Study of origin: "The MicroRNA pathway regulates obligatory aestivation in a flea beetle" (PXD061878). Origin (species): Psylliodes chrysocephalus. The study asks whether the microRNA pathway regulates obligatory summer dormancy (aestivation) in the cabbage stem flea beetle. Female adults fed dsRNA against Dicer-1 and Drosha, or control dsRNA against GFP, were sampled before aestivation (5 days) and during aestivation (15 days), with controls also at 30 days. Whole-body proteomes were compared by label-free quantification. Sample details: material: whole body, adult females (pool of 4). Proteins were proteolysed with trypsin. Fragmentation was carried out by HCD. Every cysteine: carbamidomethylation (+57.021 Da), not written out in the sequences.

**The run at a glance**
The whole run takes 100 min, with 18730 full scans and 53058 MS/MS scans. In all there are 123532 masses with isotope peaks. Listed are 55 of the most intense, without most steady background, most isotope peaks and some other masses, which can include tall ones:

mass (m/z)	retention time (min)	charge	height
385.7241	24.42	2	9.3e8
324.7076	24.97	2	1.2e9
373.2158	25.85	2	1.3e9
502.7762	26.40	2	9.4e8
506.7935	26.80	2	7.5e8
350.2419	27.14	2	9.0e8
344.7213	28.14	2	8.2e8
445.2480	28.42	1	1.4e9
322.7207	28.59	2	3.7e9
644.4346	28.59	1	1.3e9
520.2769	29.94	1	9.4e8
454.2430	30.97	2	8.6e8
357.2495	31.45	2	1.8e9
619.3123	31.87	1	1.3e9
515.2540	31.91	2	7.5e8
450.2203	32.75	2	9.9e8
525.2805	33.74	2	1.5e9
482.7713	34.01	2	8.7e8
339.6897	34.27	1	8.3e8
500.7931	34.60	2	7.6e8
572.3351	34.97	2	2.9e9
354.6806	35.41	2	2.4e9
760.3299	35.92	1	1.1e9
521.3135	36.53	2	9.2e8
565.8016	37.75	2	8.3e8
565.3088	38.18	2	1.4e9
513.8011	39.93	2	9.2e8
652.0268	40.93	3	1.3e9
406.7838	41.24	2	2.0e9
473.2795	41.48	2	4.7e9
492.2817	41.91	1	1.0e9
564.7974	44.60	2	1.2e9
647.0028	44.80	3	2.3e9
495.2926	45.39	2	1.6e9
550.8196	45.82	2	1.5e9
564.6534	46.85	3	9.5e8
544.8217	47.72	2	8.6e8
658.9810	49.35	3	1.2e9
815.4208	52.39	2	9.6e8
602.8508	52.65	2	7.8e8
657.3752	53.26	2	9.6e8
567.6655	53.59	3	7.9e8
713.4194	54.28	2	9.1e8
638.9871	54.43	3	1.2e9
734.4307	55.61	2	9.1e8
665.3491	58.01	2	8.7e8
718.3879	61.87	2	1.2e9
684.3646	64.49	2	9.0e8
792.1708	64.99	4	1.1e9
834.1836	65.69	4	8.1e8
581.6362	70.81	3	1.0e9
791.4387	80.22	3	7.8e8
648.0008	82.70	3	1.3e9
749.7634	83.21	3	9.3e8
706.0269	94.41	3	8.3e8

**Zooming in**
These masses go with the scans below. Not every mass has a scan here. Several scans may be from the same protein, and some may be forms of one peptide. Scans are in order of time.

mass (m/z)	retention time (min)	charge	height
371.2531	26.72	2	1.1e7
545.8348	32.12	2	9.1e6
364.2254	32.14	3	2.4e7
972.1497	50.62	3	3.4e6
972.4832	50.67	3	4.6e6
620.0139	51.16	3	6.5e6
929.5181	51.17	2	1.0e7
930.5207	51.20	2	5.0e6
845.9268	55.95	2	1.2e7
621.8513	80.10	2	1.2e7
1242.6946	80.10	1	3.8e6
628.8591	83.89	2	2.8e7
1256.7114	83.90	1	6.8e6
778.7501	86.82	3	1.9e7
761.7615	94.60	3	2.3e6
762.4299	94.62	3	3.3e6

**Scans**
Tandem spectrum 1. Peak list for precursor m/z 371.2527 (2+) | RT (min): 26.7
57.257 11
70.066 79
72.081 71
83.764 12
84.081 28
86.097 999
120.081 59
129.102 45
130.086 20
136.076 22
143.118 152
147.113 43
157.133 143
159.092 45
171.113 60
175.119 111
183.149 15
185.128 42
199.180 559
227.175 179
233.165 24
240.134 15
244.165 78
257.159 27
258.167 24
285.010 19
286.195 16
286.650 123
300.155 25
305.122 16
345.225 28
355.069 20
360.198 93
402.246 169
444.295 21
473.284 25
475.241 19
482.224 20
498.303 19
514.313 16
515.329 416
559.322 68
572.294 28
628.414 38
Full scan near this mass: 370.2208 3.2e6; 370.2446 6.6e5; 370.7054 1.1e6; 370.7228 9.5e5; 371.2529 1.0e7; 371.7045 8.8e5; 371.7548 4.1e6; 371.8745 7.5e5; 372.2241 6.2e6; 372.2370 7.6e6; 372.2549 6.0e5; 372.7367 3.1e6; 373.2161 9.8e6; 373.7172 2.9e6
Fragment assignments: 175.119 = y(1) +R; 345.225 = y(3) +AV; 402.246 = y(4) +G; 515.329 = y(5) +I; 258.167 = y(5) 2+; 628.414 = y(6) +I; 227.175 = b(2) +II; 257.159 = y(2)-NH3; 498.303 = y(5)-NH3; 199.180 = a(2); 143.118 = internal IG-CO; 171.113 = internal IG; 72.081 = immonium V; 86.097 = immonium L/I
Call: IIIGAVR 85%

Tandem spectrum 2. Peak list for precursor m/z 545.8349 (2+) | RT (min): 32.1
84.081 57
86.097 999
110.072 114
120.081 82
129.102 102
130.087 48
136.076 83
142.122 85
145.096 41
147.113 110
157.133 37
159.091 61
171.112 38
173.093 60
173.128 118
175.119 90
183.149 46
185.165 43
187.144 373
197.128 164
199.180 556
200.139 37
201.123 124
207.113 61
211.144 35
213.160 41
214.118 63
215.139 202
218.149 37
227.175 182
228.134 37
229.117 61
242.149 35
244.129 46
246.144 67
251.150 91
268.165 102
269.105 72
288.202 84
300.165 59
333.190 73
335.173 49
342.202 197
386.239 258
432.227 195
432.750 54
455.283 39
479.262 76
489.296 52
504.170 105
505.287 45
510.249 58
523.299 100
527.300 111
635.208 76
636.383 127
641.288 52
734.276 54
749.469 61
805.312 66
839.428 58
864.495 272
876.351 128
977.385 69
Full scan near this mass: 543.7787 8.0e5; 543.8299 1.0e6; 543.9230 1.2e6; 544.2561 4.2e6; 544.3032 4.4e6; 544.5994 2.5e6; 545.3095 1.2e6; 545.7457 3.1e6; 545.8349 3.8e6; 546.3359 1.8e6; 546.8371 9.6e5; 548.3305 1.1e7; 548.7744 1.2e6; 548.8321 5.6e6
Fragment assignments: 147.113 = y(1) +K; 218.149 = y(2) +A; 386.239 = y(4) +PA; 523.299 = y(5) +H; 636.383 = y(6) +I; 749.469 = y(7) +I; 864.495 = y(8) +D; 432.750 = y(8) 2+; 489.296 = y(9) 2+ +L; 227.175 = b(2) +LL; 342.202 = b(3) +D; 455.283 = b(4) +I; 129.102 = y(1)-H2O; 130.087 = y(1)-NH3; 200.139 = y(2)-H2O; 201.123 = y(2)-NH3; 199.180 = a(2); 229.117 = internal LD; 251.150 = internal IH; 479.262 = internal DIIH; 84.081 = immonium K-NH3; 86.097 = immonium L/I; 110.072 = immonium H
Call: LLDIIHPAAK 99%

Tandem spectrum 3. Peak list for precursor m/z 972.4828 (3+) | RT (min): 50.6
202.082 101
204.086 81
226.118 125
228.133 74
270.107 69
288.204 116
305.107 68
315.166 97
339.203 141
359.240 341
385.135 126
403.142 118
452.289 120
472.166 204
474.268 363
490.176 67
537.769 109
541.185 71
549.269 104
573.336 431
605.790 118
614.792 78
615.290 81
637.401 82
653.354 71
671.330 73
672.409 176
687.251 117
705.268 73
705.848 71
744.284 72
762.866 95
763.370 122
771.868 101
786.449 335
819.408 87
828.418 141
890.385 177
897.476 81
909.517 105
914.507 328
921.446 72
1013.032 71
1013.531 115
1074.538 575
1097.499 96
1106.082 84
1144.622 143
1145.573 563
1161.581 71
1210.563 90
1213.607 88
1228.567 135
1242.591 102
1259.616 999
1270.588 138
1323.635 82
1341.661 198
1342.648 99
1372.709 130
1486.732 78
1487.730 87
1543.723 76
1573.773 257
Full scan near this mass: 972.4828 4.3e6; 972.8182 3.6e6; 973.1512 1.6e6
Fragment assignments: 288.204 = y(2) +IR; 359.240 = y(3) +A; 474.268 = y(4) +D; 573.336 = y(5) +V; 672.409 = y(6) +V; 786.449 = y(7) +N; 914.507 = y(8) +Q; 1074.538 = y(9) +C; 537.769 = y(9) 2+; 1145.573 = y(10) +A; 1259.616 = y(11) +N; 1372.709 = y(12) +I; 1486.732 = y(13) +N; 1573.773 = y(14) +S; 1013.032 = y(18) 2+; 403.142 = b(4); 490.176 = b(5) +S; 705.268 = b(7) +SQ; 890.385 = b(9) +GK; 1228.567 = b(12) +PQL; 614.792 = b(12) 2+; 1341.661 = b(13) +I; 671.330 = b(13) 2+; 771.868 = b(15) 2+ +SN; 828.418 = b(16) 2+ +I; 897.476 = y(8)-NH3; 1242.591 = y(11)-NH3; 270.107 = b(3)-H2O; 385.135 = b(4)-H2O; 472.166 = b(5)-H2O; 687.251 = b(7)-H2O; 744.284 = b(8)-H2O; 1097.499 = b(11)-H2O; 1210.563 = b(12)-H2O; 605.790 = b(12)-H2O 2+; 1323.635 = b(13)-H2O; 705.848 = b(14)-H2O 2+; 762.866 = b(15)-H2O 2+; 763.370 = b(15)-NH3 2+; 819.408 = b(16)-H2O 2+; 202.082 = internal SN; 226.118 = internal PQ; 228.133 = internal NI; 315.166 = internal ISN; 339.203 = internal PQL; 452.289 = internal PQLI; 615.290 = b(12) 2+ isotope; 1013.531 = y(18) 2+ isotope; 1487.730 = y(13) isotope
Call: EGTDSSQGKPQLISNINACQNVVDAIR with an M+1 precursor 85%

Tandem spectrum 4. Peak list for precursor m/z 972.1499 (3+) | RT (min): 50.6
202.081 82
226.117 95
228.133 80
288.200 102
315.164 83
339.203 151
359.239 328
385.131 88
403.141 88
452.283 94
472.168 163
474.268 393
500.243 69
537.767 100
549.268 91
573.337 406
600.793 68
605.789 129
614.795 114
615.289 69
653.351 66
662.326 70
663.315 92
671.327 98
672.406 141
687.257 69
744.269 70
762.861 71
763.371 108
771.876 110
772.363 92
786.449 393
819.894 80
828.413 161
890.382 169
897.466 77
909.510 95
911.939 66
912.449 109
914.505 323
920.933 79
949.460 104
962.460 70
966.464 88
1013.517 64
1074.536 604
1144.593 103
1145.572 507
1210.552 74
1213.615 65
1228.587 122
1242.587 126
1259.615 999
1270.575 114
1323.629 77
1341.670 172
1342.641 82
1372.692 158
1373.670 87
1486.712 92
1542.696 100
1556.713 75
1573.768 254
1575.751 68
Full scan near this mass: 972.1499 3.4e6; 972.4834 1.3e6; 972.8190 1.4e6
Fragment assignments: 288.200 = y(2) +IR; 359.239 = y(3) +A; 474.268 = y(4) +D; 573.337 = y(5) +V; 672.406 = y(6) +V; 786.449 = y(7) +N; 914.505 = y(8) +Q; 1074.536 = y(9) +C; 537.767 = y(9) 2+; 1145.572 = y(10) +A; 1259.615 = y(11) +N; 1372.692 = y(12) +I; 1573.768 = y(14) +SN; 403.141 = b(4); 890.382 = b(9); 1228.587 = b(12) +PQL; 614.795 = b(12) 2+; 1341.670 = b(13) +I; 671.327 = b(13) 2+; 771.876 = b(15) 2+ +SN; 828.413 = b(16) 2+ +I; 897.466 = y(8)-NH3; 1242.587 = y(11)-NH3; 385.131 = b(4)-H2O; 472.168 = b(5)-H2O; 687.257 = b(7)-H2O; 744.269 = b(8)-H2O; 1210.552 = b(12)-H2O; 605.789 = b(12)-H2O 2+; 1323.629 = b(13)-H2O; 662.326 = b(13)-H2O 2+; 762.861 = b(15)-H2O 2+; 763.371 = b(15)-NH3 2+; 819.894 = b(16)-NH3 2+; 911.939 = b(18)-H2O 2+; 912.449 = b(18)-NH3 2+; 966.464 = precursor-NH3 3+; 202.081 = internal SN; 226.117 = internal PQ; 228.133 = internal NI; 315.164 = internal ISN; 339.203 = internal PQL; 452.283 = internal PQLI
Call: EGTDSSQGKPQLISNINACQNVVDAIR 99%

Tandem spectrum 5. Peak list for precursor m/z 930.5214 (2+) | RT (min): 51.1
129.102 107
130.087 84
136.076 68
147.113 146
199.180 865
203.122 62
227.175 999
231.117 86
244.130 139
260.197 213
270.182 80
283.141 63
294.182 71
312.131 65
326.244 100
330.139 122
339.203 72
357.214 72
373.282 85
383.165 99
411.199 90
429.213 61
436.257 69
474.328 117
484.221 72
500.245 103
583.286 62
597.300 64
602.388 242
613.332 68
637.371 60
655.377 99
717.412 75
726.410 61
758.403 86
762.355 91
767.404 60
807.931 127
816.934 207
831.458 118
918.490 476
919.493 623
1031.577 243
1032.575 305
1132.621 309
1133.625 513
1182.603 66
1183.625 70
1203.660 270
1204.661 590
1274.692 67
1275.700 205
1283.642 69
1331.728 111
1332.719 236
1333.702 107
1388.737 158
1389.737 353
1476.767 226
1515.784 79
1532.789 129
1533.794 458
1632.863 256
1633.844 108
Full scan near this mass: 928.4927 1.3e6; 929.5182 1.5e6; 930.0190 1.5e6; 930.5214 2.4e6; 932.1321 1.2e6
Fragment assignments: 147.113 = y(1) +K; 260.197 = y(2) +L; 373.282 = y(3) +I; 474.328 = y(4) +T; 602.388 = y(6) +GA; 717.412 = y(7) +D; 831.458 = y(8) +N; 918.490 = y(9) +S; 1031.577 = y(10) +I; 1132.621 = y(11) +T; 1203.660 = y(12) +A; 1274.692 = y(13) +A; 1331.728 = y(14) +G; 1388.737 = y(15) +G; 1532.789 = y(17) +GS; 227.175 = b(2) +LI; 326.244 = b(3) +V; 655.377 = b(8); 726.410 = b(9) +A; 129.102 = y(1)-H2O; 130.087 = y(1)-NH3; 637.371 = b(8)-H2O; 199.180 = a(2); 244.130 = internal VGS; 270.182 = internal IVG; 357.214 = internal IVGS; 919.493 = y(9) isotope; 1032.575 = y(10) isotope; 1133.625 = y(11) isotope; 1204.661 = y(12) isotope; 1275.700 = y(13) isotope; 1389.737 = y(15) isotope; 1533.794 = y(17) isotope
Call: LIVGSGGAATISNDGATILK with an M+2 precursor 99%

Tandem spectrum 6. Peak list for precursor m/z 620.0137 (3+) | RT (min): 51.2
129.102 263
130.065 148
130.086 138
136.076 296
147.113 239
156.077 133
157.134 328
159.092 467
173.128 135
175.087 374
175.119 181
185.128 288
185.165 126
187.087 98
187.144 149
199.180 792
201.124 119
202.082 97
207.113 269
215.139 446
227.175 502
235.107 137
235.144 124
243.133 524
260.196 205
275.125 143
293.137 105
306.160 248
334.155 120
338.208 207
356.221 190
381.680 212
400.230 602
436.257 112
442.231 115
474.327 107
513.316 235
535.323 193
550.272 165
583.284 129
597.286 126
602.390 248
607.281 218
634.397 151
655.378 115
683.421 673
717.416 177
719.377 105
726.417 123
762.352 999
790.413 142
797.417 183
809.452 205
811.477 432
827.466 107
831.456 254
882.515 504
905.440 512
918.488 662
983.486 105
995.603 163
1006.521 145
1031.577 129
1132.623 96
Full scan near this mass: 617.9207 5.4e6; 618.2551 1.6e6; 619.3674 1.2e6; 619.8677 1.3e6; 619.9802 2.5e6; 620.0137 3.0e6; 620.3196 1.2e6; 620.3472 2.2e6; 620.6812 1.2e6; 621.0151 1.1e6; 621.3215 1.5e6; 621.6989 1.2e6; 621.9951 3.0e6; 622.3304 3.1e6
Fragment assignments: 147.113 = y(1) +K; 260.196 = y(2) +L; 187.144 = y(3) 2+ +I; 474.327 = y(4) +T; 602.390 = y(6) +GA; 717.416 = y(7) +D; 831.456 = y(8) +N; 918.488 = y(9) +S; 1031.577 = y(10) +I; 1132.623 = y(11) +T; 227.175 = b(2) +LI; 655.378 = b(8); 726.417 = b(9) +A; 827.466 = b(10) +T; 129.102 = y(1)-H2O; 130.086 = y(1)-NH3; 809.452 = b(10)-H2O; 199.180 = a(2); 202.082 = internal GSG
Call: LIVGSGGAATISNDGATILK 99%
Likely co-fragmented peptide: ELLAQGLLPQR, 2+, precursor 619.37. Ions: 175.119 = y(1); 243.133 = b(2); 356.221 = b(3); 400.230 = y(3); 513.316 = y(4); 683.421 = y(6); 811.477 = y(7); 882.515 = y(8); 995.603 = y(9)

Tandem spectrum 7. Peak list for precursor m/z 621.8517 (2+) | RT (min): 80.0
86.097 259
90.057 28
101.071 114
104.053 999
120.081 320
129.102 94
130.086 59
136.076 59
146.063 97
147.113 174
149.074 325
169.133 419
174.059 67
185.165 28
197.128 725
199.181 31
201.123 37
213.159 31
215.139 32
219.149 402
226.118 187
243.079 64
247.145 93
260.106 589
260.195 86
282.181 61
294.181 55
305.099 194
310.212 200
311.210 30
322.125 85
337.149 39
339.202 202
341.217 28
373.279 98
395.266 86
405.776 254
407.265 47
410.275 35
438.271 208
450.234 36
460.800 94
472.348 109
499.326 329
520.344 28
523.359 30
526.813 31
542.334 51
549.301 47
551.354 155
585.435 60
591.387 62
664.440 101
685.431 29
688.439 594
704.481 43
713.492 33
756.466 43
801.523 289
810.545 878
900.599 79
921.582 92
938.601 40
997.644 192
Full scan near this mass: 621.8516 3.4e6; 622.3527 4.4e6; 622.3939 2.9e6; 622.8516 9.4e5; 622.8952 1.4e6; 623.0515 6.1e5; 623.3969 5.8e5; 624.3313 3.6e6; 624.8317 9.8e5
Fragment assignments: 147.113 = y(1) +K; 260.195 = y(2) +L; 373.279 = y(3) +L; 472.348 = y(4) +V; 585.435 = y(5) +I; 713.492 = y(6) +Q; 810.545 = y(7) +P; 405.776 = y(7) 2+; 938.601 = y(8) +Q; 174.059 = b(1) +[+42.0106]-M; 305.099 = b(2) +M; 129.102 = y(1)-H2O; 130.086 = y(1)-NH3; 921.582 = y(8)-NH3; 526.813 = y(9)-NH3 2+; 146.063 = a(1); 339.202 = internal PQI; 341.217 = internal QIV; 438.271 = internal PQIV; 551.354 = internal PQIVL; 664.440 = internal PQIVLL; 86.097 = immonium L/I; 101.071 = immonium Q; 104.053 = immonium M
Call: [+42.0106]-MMQPQIVLLK 99%

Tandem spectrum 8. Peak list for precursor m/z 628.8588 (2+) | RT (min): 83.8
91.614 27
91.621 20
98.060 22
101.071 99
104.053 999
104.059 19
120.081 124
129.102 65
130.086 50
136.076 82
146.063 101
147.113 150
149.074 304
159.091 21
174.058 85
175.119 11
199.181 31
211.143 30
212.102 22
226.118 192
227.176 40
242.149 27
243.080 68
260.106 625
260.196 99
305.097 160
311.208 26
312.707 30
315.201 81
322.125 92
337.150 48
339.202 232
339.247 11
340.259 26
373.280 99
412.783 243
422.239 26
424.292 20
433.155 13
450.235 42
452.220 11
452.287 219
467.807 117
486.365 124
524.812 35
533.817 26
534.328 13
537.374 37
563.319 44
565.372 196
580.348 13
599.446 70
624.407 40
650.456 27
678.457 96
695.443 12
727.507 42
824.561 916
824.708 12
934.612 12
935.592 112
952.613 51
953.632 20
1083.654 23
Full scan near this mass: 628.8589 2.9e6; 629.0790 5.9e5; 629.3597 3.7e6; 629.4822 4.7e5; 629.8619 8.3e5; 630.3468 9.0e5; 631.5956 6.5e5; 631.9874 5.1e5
Fragment assignments: 147.113 = y(1) +K; 260.196 = y(2) +L; 373.280 = y(3) +L; 486.365 = y(4) +L; 599.446 = y(5) +I; 727.507 = y(6) +Q; 824.561 = y(7) +P; 412.783 = y(7) 2+; 952.613 = y(8) +Q; 1083.654 = y(9) +M; 174.058 = b(1) +[+42.0106]-M; 305.097 = b(2) +M; 433.155 = b(3) +Q; 129.102 = y(1)-H2O; 130.086 = y(1)-NH3; 935.592 = y(8)-NH3; 533.817 = y(9)-NH3 2+; 146.063 = a(1); 199.181 = internal IL-CO; 226.118 = internal QP; 227.176 = internal IL; 242.149 = internal QI; 260.106 = internal MQ; 339.202 = internal PQI; 340.259 = internal ILL; 452.287 = internal PQIL; 565.372 = internal PQILL; 678.457 = internal PQILLL; 101.071 = immonium Q; 104.053 = immonium M
Call: [+42.0106]-MMQPQILLLK 99%

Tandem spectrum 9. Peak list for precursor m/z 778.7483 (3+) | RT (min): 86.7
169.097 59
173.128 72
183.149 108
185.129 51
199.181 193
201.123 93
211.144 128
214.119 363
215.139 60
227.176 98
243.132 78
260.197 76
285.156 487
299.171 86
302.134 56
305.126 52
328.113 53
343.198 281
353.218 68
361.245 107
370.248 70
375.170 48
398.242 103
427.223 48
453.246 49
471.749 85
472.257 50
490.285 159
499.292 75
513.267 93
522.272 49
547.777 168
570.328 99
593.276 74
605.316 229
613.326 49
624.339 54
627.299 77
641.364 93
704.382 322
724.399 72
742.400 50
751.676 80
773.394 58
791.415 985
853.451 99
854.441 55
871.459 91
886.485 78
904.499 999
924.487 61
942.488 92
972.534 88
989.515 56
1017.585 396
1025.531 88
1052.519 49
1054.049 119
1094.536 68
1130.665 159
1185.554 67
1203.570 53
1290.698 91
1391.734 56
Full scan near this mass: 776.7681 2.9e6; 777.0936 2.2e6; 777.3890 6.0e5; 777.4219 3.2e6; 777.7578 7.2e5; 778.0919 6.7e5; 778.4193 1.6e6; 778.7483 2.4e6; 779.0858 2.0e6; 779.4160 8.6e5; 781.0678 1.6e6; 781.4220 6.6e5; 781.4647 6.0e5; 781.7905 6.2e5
Fragment assignments: 260.197 = y(2) +IK; 361.245 = y(3) +T; 490.285 = y(4) +E; 605.316 = y(5) +D; 704.382 = y(6) +V; 791.415 = y(7) +S; 904.499 = y(8) +L; 1017.585 = y(9) +I; 1130.665 = y(10) +L; 1290.698 = y(11) +C; 1391.734 = y(12) +T; 214.119 = b(2) +VN; 285.156 = b(3) +A; 398.242 = b(4) +L; 499.292 = b(5) +T; 570.328 = b(6) +A; 641.364 = b(7) +A; 742.400 = b(8) +T; 871.459 = b(9) +E; 942.488 = b(10) +A; 1203.570 = b(12) +TC; 773.394 = y(7)-H2O; 886.485 = y(8)-H2O; 624.339 = b(7)-NH3; 724.399 = b(8)-H2O; 853.451 = b(9)-H2O; 924.487 = b(10)-H2O; 1025.531 = b(11)-H2O; 1185.554 = b(12)-H2O; 370.248 = a(4); 173.128 = internal LS-CO; 185.129 = internal AL; 199.181 = internal LI-CO; 201.123 = internal LS; 215.139 = internal LT; 227.176 = internal LI; 299.171 = internal NAL; 302.134 = internal ATE; 375.170 = internal TCL
Call: VNALTAATEATCLILSVDETIK with an M+1 precursor 99%

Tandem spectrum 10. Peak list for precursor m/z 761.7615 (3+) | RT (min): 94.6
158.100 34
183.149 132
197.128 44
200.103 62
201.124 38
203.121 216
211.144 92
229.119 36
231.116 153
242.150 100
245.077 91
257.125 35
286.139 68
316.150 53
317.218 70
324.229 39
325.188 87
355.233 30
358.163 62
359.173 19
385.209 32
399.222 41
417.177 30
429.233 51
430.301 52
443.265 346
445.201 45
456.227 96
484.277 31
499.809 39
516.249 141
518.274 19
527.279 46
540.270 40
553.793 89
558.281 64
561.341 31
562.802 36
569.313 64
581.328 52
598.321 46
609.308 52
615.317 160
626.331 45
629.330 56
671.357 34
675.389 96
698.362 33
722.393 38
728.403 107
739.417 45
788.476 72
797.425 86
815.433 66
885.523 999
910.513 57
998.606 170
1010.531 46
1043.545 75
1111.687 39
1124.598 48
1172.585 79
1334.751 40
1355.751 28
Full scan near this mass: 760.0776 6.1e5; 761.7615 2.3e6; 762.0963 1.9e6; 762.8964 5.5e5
Fragment assignments: 317.218 = y(3) +GIK; 430.301 = y(4) +I; 561.341 = y(5) +M; 675.389 = y(6) +N; 788.476 = y(7) +L; 885.523 = y(8) +P; 443.265 = y(8) 2+; 998.606 = y(9) +L; 499.809 = y(9) 2+; 1111.687 = y(10) +L; 1355.751 = y(12) +DE; 231.116 = b(2) +MV; 516.249 = b(5) +VDA; 615.317 = b(6) +V; 728.403 = b(7) +L; 815.433 = b(8) +S; 1043.545 = b(10) +LD; 1172.585 = b(11) +E; 797.425 = b(8)-H2O; 910.513 = b(9)-H2O; 203.121 = a(2); 183.149 = internal LP-CO; 201.124 = internal LS; 211.144 = internal LP; 229.119 = internal LD; 245.077 = internal DE; 286.139 = internal VDA; 316.150 = internal SLD; 324.229 = internal LLP; 325.188 = internal PLN; 358.163 = internal LDE; 359.173 = internal LNM; 385.209 = internal VVDA; 399.222 = internal DAVL; 429.233 = internal LSLD; 456.227 = internal PLNM; 569.313 = internal PLNMI; 626.331 = internal PLNMIG
Call: MVVDAVLSLDELLPLNMIGIK 99%

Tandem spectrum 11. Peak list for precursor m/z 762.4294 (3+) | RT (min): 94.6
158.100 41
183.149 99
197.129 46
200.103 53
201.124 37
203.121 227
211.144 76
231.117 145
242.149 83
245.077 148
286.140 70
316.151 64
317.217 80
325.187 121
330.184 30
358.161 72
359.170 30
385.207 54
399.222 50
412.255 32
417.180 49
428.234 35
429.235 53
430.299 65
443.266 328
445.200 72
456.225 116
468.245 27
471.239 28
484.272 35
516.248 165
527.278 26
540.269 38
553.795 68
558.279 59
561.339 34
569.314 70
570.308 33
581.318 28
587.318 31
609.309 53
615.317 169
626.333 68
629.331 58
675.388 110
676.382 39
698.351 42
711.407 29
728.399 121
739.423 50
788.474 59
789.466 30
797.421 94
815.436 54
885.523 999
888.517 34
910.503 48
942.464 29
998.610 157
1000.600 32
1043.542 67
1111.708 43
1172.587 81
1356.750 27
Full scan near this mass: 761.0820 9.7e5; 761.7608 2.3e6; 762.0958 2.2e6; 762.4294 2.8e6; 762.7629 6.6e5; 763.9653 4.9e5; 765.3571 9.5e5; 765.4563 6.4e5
Fragment assignments: 317.217 = y(3) +GIK; 430.299 = y(4) +I; 561.339 = y(5) +M; 675.388 = y(6) +N; 788.474 = y(7) +L; 885.523 = y(8) +P; 443.266 = y(8) 2+; 998.610 = y(9) +L; 1111.708 = y(10) +L; 231.117 = b(2) +MV; 330.184 = b(3) +V; 516.248 = b(5) +DA; 615.317 = b(6) +V; 728.399 = b(7) +L; 815.436 = b(8) +S; 1043.542 = b(10) +LD; 1172.587 = b(11) +E; 797.421 = b(8)-H2O; 910.503 = b(9)-H2O; 203.121 = a(2); 587.318 = a(6); 183.149 = internal LP-CO; 201.124 = internal LS; 211.144 = internal LP; 245.077 = internal DE; 286.140 = internal VDA; 316.151 = internal SLD; 325.187 = internal PLN; 358.161 = internal LDE; 385.207 = internal VVDA; 399.222 = internal DAVL; 429.235 = internal LSLD; 456.225 = internal PLNM; 569.314 = internal PLNMI; 626.333 = internal PLNMIG
Call: MVVDAVLSLDELLPLNMIGIK with an M+2 precursor 99%

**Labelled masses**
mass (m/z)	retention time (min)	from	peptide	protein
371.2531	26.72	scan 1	IIIGAVR	a variant or close relative of T-complex protein 1 subunit eta (A0A9P0CRP6)
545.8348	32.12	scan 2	LLDIIHPAAK	T-complex protein 1 subunit eta (A0A9P0CRP6)
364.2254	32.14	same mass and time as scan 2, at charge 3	LLDIIHPAAK	T-complex protein 1 subunit eta (A0A9P0CRP6)
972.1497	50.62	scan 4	EGTDSSQGKPQLISNINACQNVVDAIR	T-complex protein 1 subunit eta (A0A9P0CRP6)
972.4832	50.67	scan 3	EGTDSSQGKPQLISNINACQNVVDAIR with an M+1 precursor	T-complex protein 1 subunit eta (A0A9P0CRP6)
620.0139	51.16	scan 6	LIVGSGGAATISNDGATILK	T-complex protein 1 subunit eta (A0A9P0CRP6)
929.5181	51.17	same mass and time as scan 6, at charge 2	LIVGSGGAATISNDGATILK	T-complex protein 1 subunit eta (A0A9P0CRP6)
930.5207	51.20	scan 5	LIVGSGGAATISNDGATILK with an M+2 precursor	T-complex protein 1 subunit eta (A0A9P0CRP6)
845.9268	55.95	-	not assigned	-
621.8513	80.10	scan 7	[+42.0106]-MMQPQIVLLK	a variant or close relative of T-complex protein 1 subunit eta (A0A9P0CRP6)
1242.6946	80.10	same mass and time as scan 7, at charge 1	[+42.0106]-MMQPQIVLLK	a variant or close relative of T-complex protein 1 subunit eta (A0A9P0CRP6)
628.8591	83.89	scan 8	[+42.0106]-MMQPQILLLK	T-complex protein 1 subunit eta (A0A9P0CRP6)
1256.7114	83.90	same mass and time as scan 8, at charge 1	[+42.0106]-MMQPQILLLK	T-complex protein 1 subunit eta (A0A9P0CRP6)
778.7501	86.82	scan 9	VNALTAATEATCLILSVDETIK with an M+1 precursor	a variant or close relative of T-complex protein 1 subunit eta (A0A9P0CRP6)
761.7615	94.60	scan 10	MVVDAVLSLDELLPLNMIGIK	a variant or close relative of T-complex protein 1 subunit eta (A0A9P0CRP6)
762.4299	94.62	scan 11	MVVDAVLSLDELLPLNMIGIK with an M+2 precursor	a variant or close relative of T-complex protein 1 subunit eta (A0A9P0CRP6)

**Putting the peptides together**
- Scans 1, 2, 3, 4, 5, 6, 7, 8, 9, 10 and 11: 8 peptides of T-complex protein 1 subunit eta (PSYICH_LOCUS4413, A0A9P0CRP6) or of its close relatives.